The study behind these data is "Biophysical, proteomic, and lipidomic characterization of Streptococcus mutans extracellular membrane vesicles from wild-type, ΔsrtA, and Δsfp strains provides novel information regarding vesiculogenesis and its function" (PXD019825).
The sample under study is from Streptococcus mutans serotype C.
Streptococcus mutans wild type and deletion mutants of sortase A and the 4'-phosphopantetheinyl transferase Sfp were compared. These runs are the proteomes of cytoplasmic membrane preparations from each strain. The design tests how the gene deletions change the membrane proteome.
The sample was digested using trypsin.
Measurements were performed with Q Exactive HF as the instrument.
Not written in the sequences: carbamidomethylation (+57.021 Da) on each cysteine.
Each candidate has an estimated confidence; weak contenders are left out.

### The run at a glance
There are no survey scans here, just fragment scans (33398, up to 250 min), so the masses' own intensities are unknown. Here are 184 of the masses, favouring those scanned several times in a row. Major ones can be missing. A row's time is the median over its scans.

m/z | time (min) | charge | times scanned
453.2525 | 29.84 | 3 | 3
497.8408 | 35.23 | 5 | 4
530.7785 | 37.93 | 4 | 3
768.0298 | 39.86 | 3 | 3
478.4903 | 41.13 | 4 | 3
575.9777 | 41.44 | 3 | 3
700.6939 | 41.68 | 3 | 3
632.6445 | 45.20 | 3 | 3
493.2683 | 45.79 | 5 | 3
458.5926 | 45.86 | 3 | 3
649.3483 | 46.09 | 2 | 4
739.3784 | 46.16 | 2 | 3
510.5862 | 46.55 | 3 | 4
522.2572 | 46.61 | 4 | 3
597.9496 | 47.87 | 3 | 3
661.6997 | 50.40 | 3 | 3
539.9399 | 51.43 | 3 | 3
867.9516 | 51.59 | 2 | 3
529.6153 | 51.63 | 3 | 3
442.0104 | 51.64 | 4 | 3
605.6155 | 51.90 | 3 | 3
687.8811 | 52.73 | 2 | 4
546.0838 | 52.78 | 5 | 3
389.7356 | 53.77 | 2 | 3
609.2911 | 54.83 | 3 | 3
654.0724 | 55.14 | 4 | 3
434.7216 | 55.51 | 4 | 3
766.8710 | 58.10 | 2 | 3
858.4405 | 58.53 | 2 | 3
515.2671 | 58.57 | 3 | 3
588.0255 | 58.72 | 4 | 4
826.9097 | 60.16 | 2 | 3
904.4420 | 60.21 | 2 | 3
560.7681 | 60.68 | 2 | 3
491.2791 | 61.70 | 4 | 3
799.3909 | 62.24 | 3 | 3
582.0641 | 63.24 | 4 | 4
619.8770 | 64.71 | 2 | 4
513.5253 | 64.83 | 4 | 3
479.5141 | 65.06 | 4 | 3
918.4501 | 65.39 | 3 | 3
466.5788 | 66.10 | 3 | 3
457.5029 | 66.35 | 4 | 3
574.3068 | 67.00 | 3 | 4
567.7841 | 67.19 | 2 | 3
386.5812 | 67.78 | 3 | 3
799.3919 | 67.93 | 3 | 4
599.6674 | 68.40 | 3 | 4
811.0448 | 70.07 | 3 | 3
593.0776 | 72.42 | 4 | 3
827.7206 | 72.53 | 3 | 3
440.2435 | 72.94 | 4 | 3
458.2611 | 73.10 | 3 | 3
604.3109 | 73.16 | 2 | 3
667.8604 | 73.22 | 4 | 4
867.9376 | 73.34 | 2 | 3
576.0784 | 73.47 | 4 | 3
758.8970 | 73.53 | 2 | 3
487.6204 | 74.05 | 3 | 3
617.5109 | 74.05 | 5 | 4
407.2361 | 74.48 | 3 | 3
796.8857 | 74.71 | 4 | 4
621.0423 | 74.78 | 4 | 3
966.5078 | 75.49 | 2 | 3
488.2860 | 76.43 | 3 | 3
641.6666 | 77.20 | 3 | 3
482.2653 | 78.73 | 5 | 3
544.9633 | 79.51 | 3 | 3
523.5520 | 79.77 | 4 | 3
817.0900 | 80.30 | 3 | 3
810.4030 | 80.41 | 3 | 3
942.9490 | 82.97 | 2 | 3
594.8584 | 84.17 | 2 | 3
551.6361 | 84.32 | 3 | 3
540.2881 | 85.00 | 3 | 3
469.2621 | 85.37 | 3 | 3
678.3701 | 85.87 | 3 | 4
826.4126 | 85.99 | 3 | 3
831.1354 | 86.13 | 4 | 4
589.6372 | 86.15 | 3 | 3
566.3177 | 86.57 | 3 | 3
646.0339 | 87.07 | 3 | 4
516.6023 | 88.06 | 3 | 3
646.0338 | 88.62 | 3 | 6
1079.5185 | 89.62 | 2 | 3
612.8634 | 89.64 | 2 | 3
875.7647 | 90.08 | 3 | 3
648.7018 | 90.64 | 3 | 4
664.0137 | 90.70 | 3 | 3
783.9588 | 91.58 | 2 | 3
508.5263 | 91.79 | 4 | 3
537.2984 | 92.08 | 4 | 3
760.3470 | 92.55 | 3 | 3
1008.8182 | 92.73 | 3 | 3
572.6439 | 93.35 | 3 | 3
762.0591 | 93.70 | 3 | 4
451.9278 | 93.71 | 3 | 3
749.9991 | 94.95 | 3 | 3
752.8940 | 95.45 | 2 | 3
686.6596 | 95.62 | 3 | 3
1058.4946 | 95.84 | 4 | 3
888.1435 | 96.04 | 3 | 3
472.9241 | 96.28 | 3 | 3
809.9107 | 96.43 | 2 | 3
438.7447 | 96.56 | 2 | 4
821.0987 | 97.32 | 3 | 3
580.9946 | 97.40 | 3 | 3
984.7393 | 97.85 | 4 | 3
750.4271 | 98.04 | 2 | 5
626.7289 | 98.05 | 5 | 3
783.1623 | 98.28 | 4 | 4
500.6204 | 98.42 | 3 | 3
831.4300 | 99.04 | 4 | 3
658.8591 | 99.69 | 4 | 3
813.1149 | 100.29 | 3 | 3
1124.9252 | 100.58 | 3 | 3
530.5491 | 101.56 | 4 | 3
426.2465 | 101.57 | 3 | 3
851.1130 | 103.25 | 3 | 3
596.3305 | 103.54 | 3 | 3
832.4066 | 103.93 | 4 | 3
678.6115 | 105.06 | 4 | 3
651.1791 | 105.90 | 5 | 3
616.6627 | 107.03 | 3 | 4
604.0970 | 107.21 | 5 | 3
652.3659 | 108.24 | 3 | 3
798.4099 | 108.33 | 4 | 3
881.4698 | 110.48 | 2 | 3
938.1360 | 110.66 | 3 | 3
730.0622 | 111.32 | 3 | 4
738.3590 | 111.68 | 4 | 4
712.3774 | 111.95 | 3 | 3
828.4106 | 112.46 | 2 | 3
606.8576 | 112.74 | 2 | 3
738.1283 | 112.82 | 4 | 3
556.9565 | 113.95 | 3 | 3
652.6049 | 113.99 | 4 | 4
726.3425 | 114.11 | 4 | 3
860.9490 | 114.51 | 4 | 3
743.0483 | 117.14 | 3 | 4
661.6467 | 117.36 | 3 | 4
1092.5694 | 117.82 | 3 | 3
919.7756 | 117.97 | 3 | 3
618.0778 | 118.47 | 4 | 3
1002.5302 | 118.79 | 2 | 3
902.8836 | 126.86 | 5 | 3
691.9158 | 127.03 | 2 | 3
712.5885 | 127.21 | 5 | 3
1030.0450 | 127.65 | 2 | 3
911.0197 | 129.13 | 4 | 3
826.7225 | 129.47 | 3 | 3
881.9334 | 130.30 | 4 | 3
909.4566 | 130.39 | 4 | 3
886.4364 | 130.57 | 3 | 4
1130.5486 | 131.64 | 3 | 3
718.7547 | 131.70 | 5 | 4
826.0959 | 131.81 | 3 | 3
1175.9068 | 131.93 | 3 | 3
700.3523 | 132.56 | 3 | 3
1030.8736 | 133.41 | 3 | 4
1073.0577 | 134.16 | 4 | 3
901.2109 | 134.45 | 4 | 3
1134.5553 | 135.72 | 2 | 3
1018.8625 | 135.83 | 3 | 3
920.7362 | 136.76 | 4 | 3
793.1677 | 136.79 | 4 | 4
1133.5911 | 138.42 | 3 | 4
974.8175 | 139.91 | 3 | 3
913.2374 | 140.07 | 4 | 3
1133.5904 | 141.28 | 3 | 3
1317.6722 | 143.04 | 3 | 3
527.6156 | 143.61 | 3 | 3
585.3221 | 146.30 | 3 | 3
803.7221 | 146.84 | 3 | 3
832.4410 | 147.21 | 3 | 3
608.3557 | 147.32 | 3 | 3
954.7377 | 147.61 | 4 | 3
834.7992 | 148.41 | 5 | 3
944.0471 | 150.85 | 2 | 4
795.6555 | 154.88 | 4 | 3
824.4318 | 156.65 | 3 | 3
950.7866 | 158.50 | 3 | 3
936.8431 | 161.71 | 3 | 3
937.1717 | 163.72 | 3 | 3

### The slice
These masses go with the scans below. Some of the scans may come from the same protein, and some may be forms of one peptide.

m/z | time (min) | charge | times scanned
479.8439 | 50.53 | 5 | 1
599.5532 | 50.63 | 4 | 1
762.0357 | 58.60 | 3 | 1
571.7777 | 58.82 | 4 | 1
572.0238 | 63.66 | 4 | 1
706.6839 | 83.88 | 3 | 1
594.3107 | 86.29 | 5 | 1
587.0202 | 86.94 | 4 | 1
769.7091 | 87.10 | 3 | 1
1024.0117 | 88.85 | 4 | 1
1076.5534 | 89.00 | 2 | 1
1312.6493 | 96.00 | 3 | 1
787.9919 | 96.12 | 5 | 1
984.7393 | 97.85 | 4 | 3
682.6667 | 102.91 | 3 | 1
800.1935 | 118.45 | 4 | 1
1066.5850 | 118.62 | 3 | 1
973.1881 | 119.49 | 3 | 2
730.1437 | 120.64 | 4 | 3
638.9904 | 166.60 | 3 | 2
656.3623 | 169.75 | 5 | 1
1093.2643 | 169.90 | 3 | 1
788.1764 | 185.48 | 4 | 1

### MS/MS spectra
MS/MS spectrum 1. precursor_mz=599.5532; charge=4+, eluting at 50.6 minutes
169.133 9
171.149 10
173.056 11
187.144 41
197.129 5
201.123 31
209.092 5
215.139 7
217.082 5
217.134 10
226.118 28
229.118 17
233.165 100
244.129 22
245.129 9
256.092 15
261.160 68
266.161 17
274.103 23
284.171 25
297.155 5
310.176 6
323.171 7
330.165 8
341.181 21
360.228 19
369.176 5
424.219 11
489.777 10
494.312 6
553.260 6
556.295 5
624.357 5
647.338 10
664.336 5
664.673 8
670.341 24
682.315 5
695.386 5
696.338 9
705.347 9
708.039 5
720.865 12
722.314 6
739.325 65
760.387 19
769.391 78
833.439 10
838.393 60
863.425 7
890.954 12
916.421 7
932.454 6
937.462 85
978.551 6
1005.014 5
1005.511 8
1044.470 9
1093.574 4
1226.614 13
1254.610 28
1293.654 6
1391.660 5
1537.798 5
Likeliest peptide: GDTIDLDKPFAEDAERQPIHK
Match confidence: almost certain
Fragment assignments:
| m/z | ion |
|---|---|
| 173.056 | b2+ |
| 256.092 | b3-H2O+ |
| 266.161 | y2-H2O+ |
| 274.103 | b3+ |
| 284.171 | y2+ |
| 330.165 | int DTI |
| 341.181 | int DKP |
| 369.176 | b4-H2O+ |
| 489.777 | y8++ |
| 494.312 | y4+ |
| 670.341 | y17+++ |
| 708.039 | y18+++ |
| 720.865 | y12++ |
| 760.387 | y13-H2O++ |
| 769.391 | y13++ |
| 833.439 | y14++ |
| 890.954 | y15++ |
| 937.462 | b9-H2O+ |
| 978.551 | y8+ |
| 1005.014 | y17++ |
| 1005.511 | y17++ isotope |
| 1093.574 | y9+ |
| 1293.654 | y11+ |

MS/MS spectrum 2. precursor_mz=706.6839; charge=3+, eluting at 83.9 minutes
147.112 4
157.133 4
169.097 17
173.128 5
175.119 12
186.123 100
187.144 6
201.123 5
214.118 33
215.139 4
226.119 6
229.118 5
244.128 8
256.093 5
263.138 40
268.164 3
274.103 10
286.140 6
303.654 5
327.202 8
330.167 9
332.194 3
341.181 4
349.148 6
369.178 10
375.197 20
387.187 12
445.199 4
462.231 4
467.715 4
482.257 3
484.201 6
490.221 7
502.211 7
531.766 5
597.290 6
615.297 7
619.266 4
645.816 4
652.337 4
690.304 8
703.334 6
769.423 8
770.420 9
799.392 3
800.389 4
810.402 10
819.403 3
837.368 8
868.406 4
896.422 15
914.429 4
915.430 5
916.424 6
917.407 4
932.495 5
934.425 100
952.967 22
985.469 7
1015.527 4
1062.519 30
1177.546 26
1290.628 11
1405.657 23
Likeliest peptide: NVLGDTIDLDKPFAEDAER
Match confidence: almost certain
Fragment assignments:
| m/z | ion |
|---|---|
| 175.119 | y1+ |
| 186.123 | a2+ |
| 187.144 | int TI-CO |
| 201.123 | int ID-CO |
| 214.118 | b2+ |
| 215.139 | int TI |
| 229.118 | int ID |
| 244.128 | int DK |
| 256.093 | int GDT-H2O |
| 274.103 | int GDT |
| 286.140 | int LGD |
| 327.202 | b3+ |
| 330.167 | int DTI |
| 341.181 | int DKP |
| 375.197 | y3+ |
| 387.187 | int LGDT |
| 467.715 | y8++ |
| 490.221 | y4+ |
| 531.766 | y9++ |
| 619.266 | y5+ |
| 645.816 | y11++ |
| 690.304 | y6+ |
| 703.334 | y12++ |
| 810.402 | y14++ |
| 837.368 | y7+ |
| 896.422 | y16++ |
| 917.407 | y8-NH3+ |
| 934.425 | y8+ |
| 952.967 | y17++ |
| 1062.519 | y9+ |
| 1177.546 | y10+ |
| 1290.628 | y11+ |
| 1405.657 | y12+ |

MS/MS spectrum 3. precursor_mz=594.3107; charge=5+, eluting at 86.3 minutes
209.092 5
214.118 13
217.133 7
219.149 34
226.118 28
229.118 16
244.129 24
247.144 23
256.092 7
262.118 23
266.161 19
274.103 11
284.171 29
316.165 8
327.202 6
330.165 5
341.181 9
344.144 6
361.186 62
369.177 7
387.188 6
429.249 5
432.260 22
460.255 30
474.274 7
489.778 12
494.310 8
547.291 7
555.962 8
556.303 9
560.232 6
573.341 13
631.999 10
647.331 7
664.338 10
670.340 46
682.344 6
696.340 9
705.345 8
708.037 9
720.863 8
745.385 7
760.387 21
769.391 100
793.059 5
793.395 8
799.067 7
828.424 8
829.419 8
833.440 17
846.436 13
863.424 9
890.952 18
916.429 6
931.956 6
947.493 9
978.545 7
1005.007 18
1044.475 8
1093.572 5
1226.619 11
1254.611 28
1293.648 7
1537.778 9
Compared with scan 1, the neutral mass is about 572.33 Da heavier. Recurring here: that scan's y11+, y12++, y13++, y14++, y15++, y17++, y17+++ and y18+++. Moved by the same mass: that scan's b2+ to 745.385 (b7+ here), b3+ to 846.436 (b8+ here).
Likeliest peptide: VFNVLGDTIDLDKPFAEDAERQPIHK
Match confidence: almost certain
Fragment assignments:
| m/z | ion |
|---|---|
| 214.118 | int NV |
| 219.149 | a2+ |
| 226.118 | int QP |
| 229.118 | int ID |
| 244.129 | int DK |
| 247.144 | b2+ |
| 256.092 | int GDT-H2O |
| 262.118 | int FN |
| 266.161 | y2-H2O+ |
| 274.103 | int GDT |
| 284.171 | y2+ |
| 316.165 | int PFA |
| 327.202 | int NVL |
| 330.165 | int DTI |
| 341.181 | int DKP |
| 344.144 | int DLD |
| 361.186 | b3+ |
| 387.188 | int LGDT |
| 432.260 | a4+ |
| 460.255 | b4+ |
| 474.274 | int FNVL |
| 489.778 | y8++ |
| 494.310 | y4+ |
| 547.291 | y9++ |
| 555.962 | y14+++ |
| 560.232 | int PFAED |
| 573.341 | b5+ |
| 631.999 | y16+++ |
| 647.331 | y11++ |
| 670.340 | y17+++ |
| 708.037 | y18+++ |
| 720.863 | y12++ |
| 745.385 | b7+ |
| 760.387 | y13-H2O++ |
| 769.391 | y13++ |
| 799.067 | y21+++ |
| 828.424 | b8-H2O+ |
| 833.440 | y14++ |
| 846.436 | b8+ |
| 890.952 | y15++ |
| 947.493 | y16++ |
| 978.545 | y8+ |
| 1005.007 | y17++ |
| 1093.572 | y9+ |
| 1293.648 | y11+ |
| 1537.778 | y13+ |

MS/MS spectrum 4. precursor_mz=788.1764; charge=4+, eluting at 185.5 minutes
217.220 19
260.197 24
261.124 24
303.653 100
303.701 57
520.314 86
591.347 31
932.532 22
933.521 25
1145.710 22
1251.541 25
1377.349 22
Likeliest peptide: APSFDDLSTSTEILETGIKVIDLLAPYLK
Match confidence: about even
Fragment assignments:
| m/z | ion |
|---|---|
| 260.197 | y2+ |
| 261.124 | int PY |
| 520.314 | y4+ |
| 591.347 | y5+ |
| 932.532 | y8+ |
| 1251.541 | b12+ |

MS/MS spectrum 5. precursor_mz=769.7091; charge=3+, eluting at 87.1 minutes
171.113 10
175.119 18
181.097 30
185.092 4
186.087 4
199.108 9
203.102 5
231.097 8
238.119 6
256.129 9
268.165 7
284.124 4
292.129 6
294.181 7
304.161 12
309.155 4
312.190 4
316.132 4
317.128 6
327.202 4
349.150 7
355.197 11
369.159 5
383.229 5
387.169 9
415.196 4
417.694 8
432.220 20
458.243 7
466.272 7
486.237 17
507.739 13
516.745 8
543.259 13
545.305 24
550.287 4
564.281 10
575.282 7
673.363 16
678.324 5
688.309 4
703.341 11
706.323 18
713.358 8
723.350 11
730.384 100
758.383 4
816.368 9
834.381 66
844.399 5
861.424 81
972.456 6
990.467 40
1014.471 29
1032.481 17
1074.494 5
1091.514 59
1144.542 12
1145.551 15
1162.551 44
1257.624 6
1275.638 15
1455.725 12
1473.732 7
Likeliest peptide: MPSAVGYQPTLATEMGQLQER
Match confidence: almost certain
Fragment assignments:
| m/z | ion |
|---|---|
| 171.113 | int AV |
| 175.119 | y1+ |
| 181.097 | int PT-H2O |
| 185.092 | int PS |
| 186.087 | int GQ |
| 199.108 | int PT |
| 203.102 | int TE-CO |
| 231.097 | int TE |
| 238.119 | int PSA-H2O |
| 256.129 | int PSA |
| 292.129 | int YQ |
| 294.181 | int PTL-H2O |
| 304.161 | y2+ |
| 312.190 | int PTL |
| 316.132 | b3+ |
| 317.128 | int MGQ |
| 349.150 | int GYQ |
| 355.197 | int PSAV |
| 369.159 | b4-H2O+ |
| 383.229 | int PTLA |
| 387.169 | b4+ |
| 415.196 | y3-NH3+ |
| 432.220 | y3+ |
| 458.243 | a5+ |
| 486.237 | b5+ |
| 543.259 | b6+ |
| 545.305 | y4+ |
| 575.282 | int PSAVGY |
| 673.363 | y5+ |
| 678.324 | a7+ |
| 688.309 | b7-H2O+ |
| 706.323 | b7+ |
| 713.358 | y6-NH3+ |
| 730.384 | y6+ |
| 816.368 | b8-H2O+ |
| 834.381 | b8+ |
| 844.399 | y7-NH3+ |
| 861.424 | y7+ |
| 972.456 | y8-H2O+ |
| 990.467 | y8+ |
| 1014.471 | b10-H2O+ |
| 1032.481 | b10+ |
| 1074.494 | y9-NH3+ |
| 1091.514 | y9+ |
| 1144.542 | y10-H2O+ |
| 1145.551 | y10-H2O+ isotope |
| 1162.551 | y10+ |
| 1257.624 | y11-H2O+ |
| 1275.638 | y11+ |
| 1455.725 | y13-H2O+ |
| 1473.732 | y13+ |

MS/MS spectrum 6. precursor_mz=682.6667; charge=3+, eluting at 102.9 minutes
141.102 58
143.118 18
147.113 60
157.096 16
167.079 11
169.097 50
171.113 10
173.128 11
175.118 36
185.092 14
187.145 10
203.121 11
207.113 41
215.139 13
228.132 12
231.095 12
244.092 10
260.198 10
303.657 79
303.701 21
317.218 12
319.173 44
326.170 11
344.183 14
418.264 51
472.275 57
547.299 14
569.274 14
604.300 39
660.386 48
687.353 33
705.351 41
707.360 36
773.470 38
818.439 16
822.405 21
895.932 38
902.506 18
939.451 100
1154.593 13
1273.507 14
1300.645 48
Likeliest peptide: APSFDDLSTSTEILETGIK + a sodium ion in place of a proton (+21.982 Da) (site open)
Match confidence: highly likely
Fragment assignments:
| m/z | ion |
|---|---|
| 141.102 | a2+ |
| 143.118 | int GI-CO |
| 147.113 | y1+ |
| 157.096 | int PS-CO |
| 167.079 | int PS-H2O |
| 169.097 | b2+ |
| 171.113 | int GI |
| 185.092 | int PS |
| 228.132 | a3+ |
| 231.095 | int ET |
| 260.198 | y2+ |
| 317.218 | y3+ |
| 326.170 | int LET-H2O |
| 344.183 | int LET |
| 418.264 | y4+ |
| 547.299 | y5+ |
| 660.386 | y6+ |
| 773.470 | y7+ |
| 822.405 | y15++ |
| 895.932 | y16++ |
| 939.451 | y17++ |
| 1273.507 | b12+ |
| 1300.645 | y12+ |

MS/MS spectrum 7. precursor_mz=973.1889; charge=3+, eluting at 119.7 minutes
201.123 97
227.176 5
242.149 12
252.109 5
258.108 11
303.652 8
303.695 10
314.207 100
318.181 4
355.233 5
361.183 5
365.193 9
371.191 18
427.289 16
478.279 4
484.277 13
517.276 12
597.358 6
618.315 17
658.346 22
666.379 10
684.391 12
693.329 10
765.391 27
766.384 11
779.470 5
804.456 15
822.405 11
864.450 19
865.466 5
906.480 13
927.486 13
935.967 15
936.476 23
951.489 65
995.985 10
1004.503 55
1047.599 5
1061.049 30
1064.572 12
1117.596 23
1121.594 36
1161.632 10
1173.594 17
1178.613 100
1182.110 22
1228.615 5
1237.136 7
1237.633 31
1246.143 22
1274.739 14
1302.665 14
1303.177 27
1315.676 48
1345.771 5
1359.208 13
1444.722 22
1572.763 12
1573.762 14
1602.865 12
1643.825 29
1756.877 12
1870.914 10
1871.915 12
Likeliest peptide: TVLIQELIHNIAQEHGGISVFTGVGER
Match confidence: almost certain
Fragment assignments:
| m/z | ion |
|---|---|
| 201.123 | b2+ |
| 227.176 | int LI |
| 242.149 | int IQ |
| 252.109 | int HN |
| 258.108 | int QE |
| 314.207 | b3+ |
| 355.233 | int LIQ |
| 361.183 | y3+ |
| 365.193 | int IHN |
| 371.191 | int IQE |
| 427.289 | b4+ |
| 478.279 | int LIHN |
| 484.277 | int LIQE |
| 517.276 | y5+ |
| 618.315 | y6+ |
| 658.346 | y13++ |
| 666.379 | b6-H2O+ |
| 684.391 | b6+ |
| 765.391 | y7+ |
| 779.470 | b7-H2O+ |
| 822.405 | y16++ |
| 864.450 | y8+ |
| 906.480 | y25+++ |
| 927.486 | b17++ |
| 935.967 | y18++ |
| 936.476 | y18++ isotope |
| 951.489 | y9+ |
| 995.985 | y19-NH3++ |
| 1004.503 | y19++ |
| 1047.599 | b9+ |
| 1061.049 | y20++ |
| 1064.572 | y10+ |
| 1117.596 | y21++ |
| 1121.594 | y11+ |
| 1173.594 | y22-NH3++ |
| 1178.613 | y12+ |
| 1182.110 | y22++ |
| 1237.136 | y23-H2O++ |
| 1237.633 | y23-NH3++ |
| 1246.143 | y23++ |
| 1274.739 | b11+ |
| 1302.665 | y24++ |
| 1303.177 | y24++ isotope |
| 1315.676 | y13+ |
| 1345.771 | b12+ |
| 1359.208 | y25++ |
| 1444.722 | y14+ |
| 1572.763 | y15+ |
| 1573.762 | y15+ isotope |
| 1602.865 | b14+ |
| 1643.825 | y16+ |
| 1756.877 | y17+ |
| 1870.914 | y18+ |
| 1871.915 | y18+ isotope |

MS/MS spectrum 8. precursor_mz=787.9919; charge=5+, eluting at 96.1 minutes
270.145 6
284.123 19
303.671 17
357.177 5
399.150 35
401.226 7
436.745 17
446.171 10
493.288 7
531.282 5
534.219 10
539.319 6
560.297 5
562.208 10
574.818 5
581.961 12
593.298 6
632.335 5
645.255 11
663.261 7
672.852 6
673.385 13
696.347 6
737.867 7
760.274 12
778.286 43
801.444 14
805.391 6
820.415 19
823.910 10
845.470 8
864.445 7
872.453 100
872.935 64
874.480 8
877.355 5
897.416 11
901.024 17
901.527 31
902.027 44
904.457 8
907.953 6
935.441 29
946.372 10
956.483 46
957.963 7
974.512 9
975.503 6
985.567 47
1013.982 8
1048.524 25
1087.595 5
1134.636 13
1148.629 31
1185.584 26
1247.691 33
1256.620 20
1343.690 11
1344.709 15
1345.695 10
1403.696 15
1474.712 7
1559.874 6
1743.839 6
Likeliest peptide: KGSVTSIQAIYVPADDYTDPAPATAFAHLDSTTNLER
Match confidence: almost certain
Fragment assignments:
| m/z | ion |
|---|---|
| 270.145 | int PAT |
| 284.123 | int PAD |
| 357.177 | int NLE |
| 399.150 | int PADD |
| 401.226 | b8++ |
| 436.745 | b9++ |
| 493.288 | b10++ |
| 531.282 | y4+ |
| 574.818 | b11++ |
| 581.961 | y16+++ |
| 593.298 | y10++ |
| 632.335 | y5+ |
| 663.261 | int PADDYT |
| 673.385 | b7+ |
| 737.867 | y13++ |
| 801.444 | b8+ |
| 820.415 | y7+ |
| 823.910 | y15++ |
| 907.953 | y17++ |
| 935.441 | y8+ |
| 956.483 | y18++ |
| 985.567 | b10+ |
| 1048.524 | y9+ |
| 1148.629 | b11+ |
| 1185.584 | y10+ |
| 1247.691 | b12+ |
| 1256.620 | y11+ |
| 1403.696 | y12+ |

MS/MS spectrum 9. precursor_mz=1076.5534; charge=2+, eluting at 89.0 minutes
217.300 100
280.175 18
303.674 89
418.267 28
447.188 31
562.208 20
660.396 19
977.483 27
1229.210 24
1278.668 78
Likeliest peptide: KAPSFDDLSTSTEILETGIK
Match confidence: about even
Fragment assignments:
| m/z | ion |
|---|---|
| 418.267 | y4+ |
| 447.188 | int PSFD |
| 660.396 | y6+ |
| 1278.668 | y12+ |

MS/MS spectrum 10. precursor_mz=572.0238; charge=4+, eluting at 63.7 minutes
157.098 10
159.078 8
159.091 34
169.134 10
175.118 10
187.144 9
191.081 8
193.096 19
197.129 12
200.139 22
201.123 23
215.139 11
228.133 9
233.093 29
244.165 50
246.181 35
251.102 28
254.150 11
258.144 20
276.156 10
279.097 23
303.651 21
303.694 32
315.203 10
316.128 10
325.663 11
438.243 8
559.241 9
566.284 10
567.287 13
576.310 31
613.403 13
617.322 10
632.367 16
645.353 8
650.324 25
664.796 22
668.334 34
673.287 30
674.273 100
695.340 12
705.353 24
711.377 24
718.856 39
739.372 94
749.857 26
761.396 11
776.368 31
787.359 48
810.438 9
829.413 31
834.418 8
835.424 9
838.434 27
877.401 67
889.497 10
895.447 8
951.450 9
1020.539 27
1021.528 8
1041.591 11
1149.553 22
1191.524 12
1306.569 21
Likeliest peptide: TREGN[Deamidated]DLYWEMKESGVIEK
Match confidence: highly likely
Fragment assignments:
| m/z | ion |
|---|---|
| 159.091 | immonium W |
| 258.144 | y2-H2O+ |
| 276.156 | y2+ |
| 559.241 | b5+ |
| 566.284 | y10-H2O++ |
| 632.367 | y6+ |
| 668.334 | y11++ |
| 674.273 | b6+ |
| 749.857 | y12++ |
| 761.396 | y7+ |
| 787.359 | b7+ |
| 889.497 | y8+ |
| 1020.539 | y9+ |

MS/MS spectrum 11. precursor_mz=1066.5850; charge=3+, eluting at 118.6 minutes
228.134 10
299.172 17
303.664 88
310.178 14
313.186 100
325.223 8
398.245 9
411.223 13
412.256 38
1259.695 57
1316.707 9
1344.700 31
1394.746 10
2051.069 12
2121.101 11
Likeliest peptide: IAQVVGPVVDVAFATDDKLPEINNALVVYK
Match confidence: about even
Fragment assignments:
| m/z | ion |
|---|---|
| 228.134 | int QV |
| 299.172 | int AQV |
| 310.178 | y2+ |
| 313.186 | b3+ |
| 411.223 | int PVVD |
| 412.256 | b4+ |
| 1259.695 | y11+ |
| 2121.101 | y19+ |

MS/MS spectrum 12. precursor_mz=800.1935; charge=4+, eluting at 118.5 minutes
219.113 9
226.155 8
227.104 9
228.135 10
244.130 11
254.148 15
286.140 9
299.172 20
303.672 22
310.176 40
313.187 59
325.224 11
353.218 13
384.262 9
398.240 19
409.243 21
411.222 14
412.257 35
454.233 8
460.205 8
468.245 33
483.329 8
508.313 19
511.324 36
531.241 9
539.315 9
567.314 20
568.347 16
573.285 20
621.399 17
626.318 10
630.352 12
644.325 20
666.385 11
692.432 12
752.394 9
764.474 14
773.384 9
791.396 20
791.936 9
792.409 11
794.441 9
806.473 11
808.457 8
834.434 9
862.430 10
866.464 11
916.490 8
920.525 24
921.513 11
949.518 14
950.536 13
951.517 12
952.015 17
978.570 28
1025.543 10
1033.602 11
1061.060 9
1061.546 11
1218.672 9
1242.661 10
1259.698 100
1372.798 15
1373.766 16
Likeliest peptide: IAQVVGPVVDVAFATDDKLPEINNALVVYK
Match confidence: almost certain
Fragment assignments:
| m/z | ion |
|---|---|
| 219.113 | int AF |
| 227.104 | int PE |
| 228.135 | int QV |
| 244.130 | int DK |
| 254.148 | int VGP |
| 286.140 | int DVA |
| 299.172 | int AQV |
| 310.176 | y2+ |
| 313.187 | b3+ |
| 353.218 | int VVGP |
| 384.262 | a4+ |
| 398.240 | int AQVV |
| 409.243 | y3+ |
| 411.222 | int PVVD |
| 412.257 | b4+ |
| 460.205 | int TDDK |
| 483.329 | a5+ |
| 508.313 | y4+ |
| 511.324 | b5+ |
| 539.315 | y14+++ |
| 568.347 | b6+ |
| 621.399 | y5+ |
| 630.352 | y11++ |
| 692.432 | y6+ |
| 764.474 | b8+ |
| 806.473 | y7+ |
| 808.457 | y14++ |
| 916.490 | y16++ |
| 920.525 | y8+ |
| 952.015 | y17++ |
| 978.570 | b10+ |
| 1025.543 | y18++ |
| 1033.602 | y9+ |
| 1061.060 | y19++ |
| 1242.661 | y11-NH3+ |
| 1259.698 | y11+ |
| 1372.798 | y12+ |

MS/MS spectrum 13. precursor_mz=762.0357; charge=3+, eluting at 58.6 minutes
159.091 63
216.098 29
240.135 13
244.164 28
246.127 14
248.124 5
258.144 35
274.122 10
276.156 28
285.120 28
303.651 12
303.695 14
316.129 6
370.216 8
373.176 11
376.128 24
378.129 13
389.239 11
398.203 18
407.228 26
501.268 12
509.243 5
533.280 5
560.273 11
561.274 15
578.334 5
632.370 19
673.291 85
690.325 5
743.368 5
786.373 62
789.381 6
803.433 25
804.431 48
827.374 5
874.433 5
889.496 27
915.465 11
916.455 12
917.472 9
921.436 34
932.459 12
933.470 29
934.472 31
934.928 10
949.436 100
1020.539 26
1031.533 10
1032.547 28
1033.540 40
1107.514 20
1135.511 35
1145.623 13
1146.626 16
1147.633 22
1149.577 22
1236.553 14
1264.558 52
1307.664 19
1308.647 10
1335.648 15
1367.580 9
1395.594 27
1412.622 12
Compared with scan 10, the neutral mass is about 0.98 Da lighter. Shared peaks include that scan's y2+, y6+, y8+ and y9+. Moved by the same mass: that scan's b6+ to 673.291, b7+ to 786.373.
Likeliest peptide: TREGNDLYWEMKESGVIEK
Match confidence: almost certain
Fragment assignments:
| m/z | ion |
|---|---|
| 159.091 | immonium W |
| 258.144 | y2-H2O+ |
| 276.156 | y2+ |
| 316.129 | int WE |
| 389.239 | y3+ |
| 632.370 | y6+ |
| 673.291 | b6+ |
| 786.373 | b7+ |
| 889.496 | y8+ |
| 921.436 | a8+ |
| 949.436 | b8+ |
| 1020.539 | y9+ |
| 1107.514 | a9+ |
| 1135.511 | b9+ |
| 1149.577 | y10+ |
| 1264.558 | b10+ |
| 1335.648 | y11+ |
| 1395.594 | b11+ |

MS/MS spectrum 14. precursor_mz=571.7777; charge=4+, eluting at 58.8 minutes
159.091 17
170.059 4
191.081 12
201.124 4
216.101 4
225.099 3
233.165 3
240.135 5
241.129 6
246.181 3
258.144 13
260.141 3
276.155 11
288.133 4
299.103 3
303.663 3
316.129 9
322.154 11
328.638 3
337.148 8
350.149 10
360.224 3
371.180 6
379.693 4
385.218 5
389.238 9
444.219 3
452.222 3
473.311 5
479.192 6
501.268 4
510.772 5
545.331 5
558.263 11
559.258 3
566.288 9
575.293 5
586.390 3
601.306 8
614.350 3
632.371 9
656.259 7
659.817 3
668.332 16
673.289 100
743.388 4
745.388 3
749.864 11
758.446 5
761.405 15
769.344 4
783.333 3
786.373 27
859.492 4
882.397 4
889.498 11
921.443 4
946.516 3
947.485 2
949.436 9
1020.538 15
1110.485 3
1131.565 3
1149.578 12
Same neutral mass as scan 13, in a different charge state and at about the same time. Shared peaks include that scan's b6+, b7+, b8+, y2+, y3+, y8+, y9+ and y10+.
Likeliest peptide: TREGNDLYWEMKESGVIEK
Match confidence: almost certain
Fragment assignments:
| m/z | ion |
|---|---|
| 159.091 | immonium W |
| 241.129 | b2-NH3+ |
| 258.144 | y2-H2O+ |
| 260.141 | int MK |
| 276.155 | y2+ |
| 288.133 | int WE-CO |
| 316.129 | int WE |
| 322.154 | int YW-CO |
| 328.638 | b6-NH3++ |
| 337.148 | b6++ |
| 350.149 | int YW |
| 389.238 | y3+ |
| 444.219 | b4+ |
| 479.192 | int YWE |
| 510.772 | y9++ |
| 545.331 | y5+ |
| 558.263 | b5+ |
| 559.258 | b9-H2O++ |
| 566.288 | y10-H2O++ |
| 575.293 | y10++ |
| 614.350 | y6-H2O+ |
| 656.259 | b6-NH3+ |
| 659.817 | y11-NH3++ |
| 668.332 | y11++ |
| 673.289 | b6+ |
| 743.388 | y7-H2O+ |
| 749.864 | y12++ |
| 761.405 | y7+ |
| 769.344 | b7-NH3+ |
| 786.373 | b7+ |
| 889.498 | y8+ |
| 921.443 | a8+ |
| 949.436 | b8+ |
| 1020.538 | y9+ |
| 1131.565 | y10-H2O+ |
| 1149.578 | y10+ |
Apparently also in the isolation window: NSLSHNLSTGDLLNVK, 3+, precursor 571.30. Ions: y2+ 246.181, y3+ 360.224, y5+ 586.390, y8+ 859.492, y9+ 946.516

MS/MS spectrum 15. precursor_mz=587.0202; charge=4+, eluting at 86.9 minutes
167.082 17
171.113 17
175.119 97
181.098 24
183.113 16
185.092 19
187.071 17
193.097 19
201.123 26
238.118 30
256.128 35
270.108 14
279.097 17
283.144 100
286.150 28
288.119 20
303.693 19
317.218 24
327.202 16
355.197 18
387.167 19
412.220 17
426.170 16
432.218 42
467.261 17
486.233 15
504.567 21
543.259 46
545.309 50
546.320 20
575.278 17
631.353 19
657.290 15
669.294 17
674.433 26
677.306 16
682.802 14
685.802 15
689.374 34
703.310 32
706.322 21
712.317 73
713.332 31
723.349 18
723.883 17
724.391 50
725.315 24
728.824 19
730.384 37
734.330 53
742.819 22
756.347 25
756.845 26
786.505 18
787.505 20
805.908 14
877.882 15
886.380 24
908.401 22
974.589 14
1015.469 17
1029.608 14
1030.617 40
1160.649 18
Relative to scan 5, this peptide measures about 37.95 Da heavier. The peaks in common include that scan's b4+, b5+, b6+, b7+, y1+, y3+, y4+ and y6+.
Likeliest peptide: MPSAVGYQPTLATEMGQLQER, carrying a calcium ion in place of two protons (+37.947 Da) at an undetermined site
Match confidence: highly likely
Fragment assignments:
| m/z | ion |
|---|---|
| 175.119 | y1+ |
| 238.118 | int PSA-H2O |
| 256.128 | int PSA |
| 286.150 | y2-H2O+ |
| 355.197 | int PSAV |
| 387.167 | b4+ |
| 412.220 | int PSAVG |
| 432.218 | y3+ |
| 486.233 | b5+ |
| 543.259 | b6+ |
| 545.309 | y4+ |
| 575.278 | int PSAVGY |
| 657.290 | y11++ |
| 706.322 | b7+ |
| 730.384 | y6+ |
| 756.347 | y13++ |
| 756.845 | y13++ isotope |
| 1015.469 | y18++ |

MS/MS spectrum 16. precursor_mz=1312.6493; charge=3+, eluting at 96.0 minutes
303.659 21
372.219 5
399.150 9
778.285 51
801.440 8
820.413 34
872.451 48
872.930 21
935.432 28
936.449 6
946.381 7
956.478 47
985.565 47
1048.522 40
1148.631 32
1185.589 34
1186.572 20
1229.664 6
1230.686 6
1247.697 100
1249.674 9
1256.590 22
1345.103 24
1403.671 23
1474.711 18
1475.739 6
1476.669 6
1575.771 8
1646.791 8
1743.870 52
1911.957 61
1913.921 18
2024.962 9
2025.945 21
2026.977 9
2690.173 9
Same neutral mass as scan 8, in a different charge state and at about the same time. Recurring here: scan 8's b11+, b12+, y7+, y8+, y9+, y10+, y12+ and y18++.
Likeliest peptide: KGSVTSIQAIYVPADDYTDPAPATAFAHLDSTTNLER
Match confidence: highly likely
Fragment assignments:
| m/z | ion |
|---|---|
| 372.219 | b4+ |
| 399.150 | int PADD |
| 801.440 | b8+ |
| 820.413 | y7+ |
| 872.451 | y16++ |
| 935.432 | y8+ |
| 956.478 | y18++ |
| 985.565 | b10+ |
| 1048.522 | y9+ |
| 1148.631 | b11+ |
| 1185.589 | y10+ |
| 1230.686 | b12-NH3+ |
| 1247.697 | b12+ |
| 1345.103 | y25++ |
| 1403.671 | y12+ |
| 1474.711 | y13+ |
| 1575.771 | y14+ |
| 1646.791 | y15+ |
| 1743.870 | y16+ |
| 1911.957 | y18+ |
| 2024.962 | b19+ |
| 2026.977 | y19+ |

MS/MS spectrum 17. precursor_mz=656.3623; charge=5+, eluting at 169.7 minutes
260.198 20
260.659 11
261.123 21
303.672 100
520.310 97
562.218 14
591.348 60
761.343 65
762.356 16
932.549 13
Likeliest peptide: KAPSFDDLSTSTEILETGIKVIDLLAPYLK
Match confidence: about even
Fragment assignments:
| m/z | ion |
|---|---|
| 260.198 | y2+ |
| 260.659 | y4++ |
| 261.123 | int PY |
| 520.310 | y4+ |
| 591.348 | y5+ |
| 761.343 | b7+ |
| 932.549 | y8+ |

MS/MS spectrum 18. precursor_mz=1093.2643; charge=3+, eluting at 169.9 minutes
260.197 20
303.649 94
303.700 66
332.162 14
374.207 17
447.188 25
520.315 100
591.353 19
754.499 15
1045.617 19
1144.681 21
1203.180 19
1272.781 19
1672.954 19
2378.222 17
Likeliest peptide: KAPSFDDLSTSTEILETGIKVIDLLAPYLK
Match confidence: about even
Fragment assignments:
| m/z | ion |
|---|---|
| 260.197 | y2+ |
| 332.162 | int PSF |
| 374.207 | int PYL |
| 447.188 | int PSFD |
| 520.315 | y4+ |
| 591.353 | y5+ |
| 1045.617 | y9+ |
| 1144.681 | y10+ |
| 1272.781 | y11+ |

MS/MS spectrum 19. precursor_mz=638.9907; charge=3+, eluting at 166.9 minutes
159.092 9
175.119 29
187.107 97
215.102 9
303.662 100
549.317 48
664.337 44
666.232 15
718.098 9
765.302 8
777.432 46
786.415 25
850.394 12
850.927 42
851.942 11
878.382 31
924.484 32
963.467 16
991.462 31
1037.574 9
Likeliest peptide: DVEGQDVLLFIDNIFR with a sodium ion in place of a proton (+21.982 Da) (unlocalised)
Match confidence: highly likely
Fragment assignments:
| m/z | ion |
|---|---|
| 175.119 | y1+ |
| 187.107 | a2+ |
| 215.102 | b2+ |
| 549.317 | y4+ |
| 664.337 | y5+ |
| 666.232 | b6+ |
| 765.302 | b7+ |
| 777.432 | y6+ |
| 786.415 | y13++ |
| 850.394 | a8+ |
| 850.927 | y14++ |
| 878.382 | b8+ |
| 924.484 | y7+ |
| 963.467 | a9+ |
| 991.462 | b9+ |
| 1037.574 | y8+ |

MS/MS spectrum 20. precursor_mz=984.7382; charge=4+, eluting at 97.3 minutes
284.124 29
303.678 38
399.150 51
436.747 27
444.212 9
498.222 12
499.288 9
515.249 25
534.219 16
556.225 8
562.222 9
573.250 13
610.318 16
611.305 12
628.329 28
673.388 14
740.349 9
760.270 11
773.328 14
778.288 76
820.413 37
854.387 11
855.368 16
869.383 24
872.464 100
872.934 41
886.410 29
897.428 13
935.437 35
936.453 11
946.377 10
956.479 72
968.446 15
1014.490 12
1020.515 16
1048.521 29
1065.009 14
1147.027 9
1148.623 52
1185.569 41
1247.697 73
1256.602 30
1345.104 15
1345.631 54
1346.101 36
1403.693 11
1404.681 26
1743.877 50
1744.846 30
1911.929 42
Same neutral mass as scan 8, in a different charge state. The peaks in common include scan 8's b12+, y7+, y8+, y9+, y10+, y11+, y12+ and y18++.
Likeliest peptide: KGSVTSIQAIYVPADDYTDPAPATAFAHLDSTTNLER
Match confidence: highly likely
Fragment assignments:
| m/z | ion |
|---|---|
| 284.124 | int PAD |
| 399.150 | int PADD |
| 436.747 | b9++ |
| 673.388 | b7+ |
| 820.413 | y7+ |
| 935.437 | y8+ |
| 956.479 | y18++ |
| 1048.521 | y9+ |
| 1148.623 | b11+ |
| 1185.569 | y10+ |
| 1247.697 | b12+ |
| 1256.602 | y11+ |
| 1345.104 | y25++ |
| 1403.693 | y12+ |
| 1743.877 | y16+ |
| 1911.929 | y18+ |

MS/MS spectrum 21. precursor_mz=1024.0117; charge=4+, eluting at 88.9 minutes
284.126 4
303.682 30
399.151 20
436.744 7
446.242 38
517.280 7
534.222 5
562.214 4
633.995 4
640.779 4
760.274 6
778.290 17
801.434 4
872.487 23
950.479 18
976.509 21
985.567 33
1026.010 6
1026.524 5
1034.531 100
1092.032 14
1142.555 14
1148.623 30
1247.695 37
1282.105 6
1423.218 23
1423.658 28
Likeliest peptide: KGSVTSIQAIYVPADDYTDPAPATAFAHLDSTTNLERR selected as M+1
Match confidence: highly likely
Fragment assignments:
| m/z | ion |
|---|---|
| 399.151 | int PADD |
| 436.744 | b9++ |
| 562.214 | int PADDY |
| 633.995 | y17+++ |
| 801.434 | b8+ |
| 872.487 | b9+ |
| 950.479 | y17++ |
| 976.509 | y8+ |
| 985.567 | b10+ |
| 1026.010 | y19-NH3++ |
| 1034.531 | y19++ |
| 1092.032 | y20++ |
| 1142.555 | y21++ |
| 1148.623 | b11+ |
| 1247.695 | b12+ |

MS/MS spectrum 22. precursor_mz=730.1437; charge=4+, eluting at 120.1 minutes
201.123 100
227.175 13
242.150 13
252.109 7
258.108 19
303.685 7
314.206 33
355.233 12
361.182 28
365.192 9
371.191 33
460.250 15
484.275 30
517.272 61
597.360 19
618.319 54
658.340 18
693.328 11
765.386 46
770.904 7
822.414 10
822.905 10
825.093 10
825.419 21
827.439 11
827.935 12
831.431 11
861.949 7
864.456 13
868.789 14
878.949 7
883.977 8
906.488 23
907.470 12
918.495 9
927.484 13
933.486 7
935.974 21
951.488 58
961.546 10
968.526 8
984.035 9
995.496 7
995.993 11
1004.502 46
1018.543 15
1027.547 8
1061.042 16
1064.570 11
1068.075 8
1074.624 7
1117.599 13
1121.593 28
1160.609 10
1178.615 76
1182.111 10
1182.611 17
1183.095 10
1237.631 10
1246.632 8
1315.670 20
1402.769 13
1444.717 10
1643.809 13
The same neutral mass as scan 7, at another charge and at about the same time. The peaks in common include that scan's y14+, y16+, y16++, y18++, y19++, y20++, y22++ and y25+++.
Likeliest peptide: TVLIQELIHNIAQEHGGISVFTGVGER
Match confidence: almost certain
Fragment assignments:
| m/z | ion |
|---|---|
| 201.123 | b2+ |
| 227.175 | int LI |
| 242.150 | int IQ |
| 252.109 | int HN |
| 258.108 | int QE |
| 314.206 | b3+ |
| 355.233 | int LIQ |
| 361.182 | y3+ |
| 365.192 | int IHN |
| 371.191 | int IQE |
| 460.250 | y4+ |
| 484.275 | int LIQE |
| 517.272 | y5+ |
| 618.319 | y6+ |
| 658.340 | y13++ |
| 765.386 | y7+ |
| 822.414 | y16++ |
| 864.456 | y8+ |
| 868.789 | y24+++ |
| 878.949 | y17++ |
| 906.488 | y25+++ |
| 918.495 | b17-H2O++ |
| 933.486 | y9-H2O+ |
| 935.974 | y18++ |
| 951.488 | y9+ |
| 984.035 | b18++ |
| 995.496 | y19-H2O++ |
| 995.993 | y19-NH3++ |
| 1004.502 | y19++ |
| 1018.543 | b19-H2O++ |
| 1027.547 | b19++ |
| 1061.042 | y20++ |
| 1064.570 | y10+ |
| 1068.075 | b20-H2O++ |
| 1121.593 | y11+ |
| 1160.609 | y12-H2O+ |
| 1178.615 | y12+ |
| 1182.111 | y22++ |
| 1182.611 | y22++ isotope |
| 1237.631 | y23-NH3++ |
| 1315.670 | y13+ |
| 1444.717 | y14+ |
| 1643.809 | y16+ |

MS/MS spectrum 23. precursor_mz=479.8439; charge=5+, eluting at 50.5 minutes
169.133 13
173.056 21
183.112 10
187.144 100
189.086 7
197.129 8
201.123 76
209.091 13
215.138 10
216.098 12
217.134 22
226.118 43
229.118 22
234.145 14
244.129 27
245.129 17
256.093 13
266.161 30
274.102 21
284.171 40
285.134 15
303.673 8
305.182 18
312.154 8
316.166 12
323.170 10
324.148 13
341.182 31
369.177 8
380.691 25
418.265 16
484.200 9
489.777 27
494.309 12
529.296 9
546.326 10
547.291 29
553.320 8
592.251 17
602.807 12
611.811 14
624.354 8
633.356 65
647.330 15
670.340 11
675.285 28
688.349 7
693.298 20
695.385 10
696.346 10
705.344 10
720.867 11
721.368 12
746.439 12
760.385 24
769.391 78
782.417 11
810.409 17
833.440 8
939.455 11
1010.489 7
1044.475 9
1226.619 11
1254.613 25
The same neutral mass as scan 1, at another charge and at about the same time. Shared peaks include scan 1's b3+, y2+, y4+, y8++, y12++, y13++, y14++ and y17+++.
Likeliest peptide: GDTIDLDKPFAEDAERQPIHK
Match confidence: almost certain
Fragment assignments:
| m/z | ion |
|---|---|
| 173.056 | b2+ |
| 256.093 | b3-H2O+ |
| 266.161 | y2-H2O+ |
| 274.102 | b3+ |
| 284.171 | y2+ |
| 316.166 | int PFA |
| 341.182 | int DKP |
| 369.177 | b4-H2O+ |
| 484.200 | b5-H2O+ |
| 489.777 | y8++ |
| 494.309 | y4+ |
| 547.291 | y9++ |
| 602.807 | y10-H2O++ |
| 611.811 | y10++ |
| 647.330 | y11++ |
| 670.340 | y17+++ |
| 720.867 | y12++ |
| 721.368 | y12++ isotope |
| 760.385 | y13-H2O++ |
| 769.391 | y13++ |
| 833.440 | y14++ |

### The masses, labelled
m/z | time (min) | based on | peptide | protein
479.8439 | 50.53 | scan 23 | GDTIDLDKPFAEDAERQPIHK | atpD
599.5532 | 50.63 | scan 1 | GDTIDLDKPFAEDAERQPIHK | atpD
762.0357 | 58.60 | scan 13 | TREGNDLYWEMKESGVIEK | atpD
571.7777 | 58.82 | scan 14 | TREGNDLYWEMKESGVIEK | atpD
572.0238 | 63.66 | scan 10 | TREGN[Deamidated]DLYWEMKESGVIEK | atpD
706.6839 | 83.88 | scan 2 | NVLGDTIDLDKPFAEDAER | atpD
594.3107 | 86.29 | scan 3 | VFNVLGDTIDLDKPFAEDAERQPIHK | atpD
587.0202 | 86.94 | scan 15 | MPSAVGYQPTLATEMGQLQER and a calcium ion in place of two protons (+37.947 Da), position not fixed by the fragments | atpD
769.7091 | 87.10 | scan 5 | MPSAVGYQPTLATEMGQLQER | atpD
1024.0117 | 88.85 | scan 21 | KGSVTSIQAIYVPADDYTDPAPATAFAHLDSTTNLERR selected as M+1 | atpD
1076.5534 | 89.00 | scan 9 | KAPSFDDLSTSTEILETGIK (uncertain) | atpD, if the peptide is right
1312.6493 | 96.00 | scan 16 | KGSVTSIQAIYVPADDYTDPAPATAFAHLDSTTNLER | atpD
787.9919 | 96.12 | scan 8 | KGSVTSIQAIYVPADDYTDPAPATAFAHLDSTTNLER | atpD
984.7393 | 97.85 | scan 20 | KGSVTSIQAIYVPADDYTDPAPATAFAHLDSTTNLER | atpD
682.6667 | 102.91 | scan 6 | APSFDDLSTSTEILETGIK with a sodium ion in place of a proton (+21.982 Da); the site is not settled | atpD
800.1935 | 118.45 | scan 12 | IAQVVGPVVDVAFATDDKLPEINNALVVYK | atpD
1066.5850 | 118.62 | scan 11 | IAQVVGPVVDVAFATDDKLPEINNALVVYK (uncertain) | atpD, if the peptide is right
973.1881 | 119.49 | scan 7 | TVLIQELIHNIAQEHGGISVFTGVGER | atpD
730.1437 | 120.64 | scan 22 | TVLIQELIHNIAQEHGGISVFTGVGER | atpD
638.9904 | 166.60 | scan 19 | DVEGQDVLLFIDNIFR + a sodium ion in place of a proton (+21.982 Da) (site open) | atpD
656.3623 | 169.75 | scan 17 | KAPSFDDLSTSTEILETGIKVIDLLAPYLK (uncertain) | atpD, if the peptide is right
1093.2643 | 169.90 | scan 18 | KAPSFDDLSTSTEILETGIKVIDLLAPYLK (uncertain) | atpD, if the peptide is right
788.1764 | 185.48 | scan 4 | APSFDDLSTSTEILETGIKVIDLLAPYLK (uncertain) | atpD, if the peptide is right

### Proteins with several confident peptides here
- Scans 1, 2, 3, 5, 6, 7, 8, 10, 12, 13, 14, 15, 16, 19, 20, 21, 22 and 23: 11 peptides of ATP synthase subunit beta (atpD, P95789). These scans cover residues 6-35, 92-117, 119-137, 162-207, 238-253, 268-288 and 294-331 of its 468 residues. Scans 4, 9, 11, 17 and 18 may belong here too.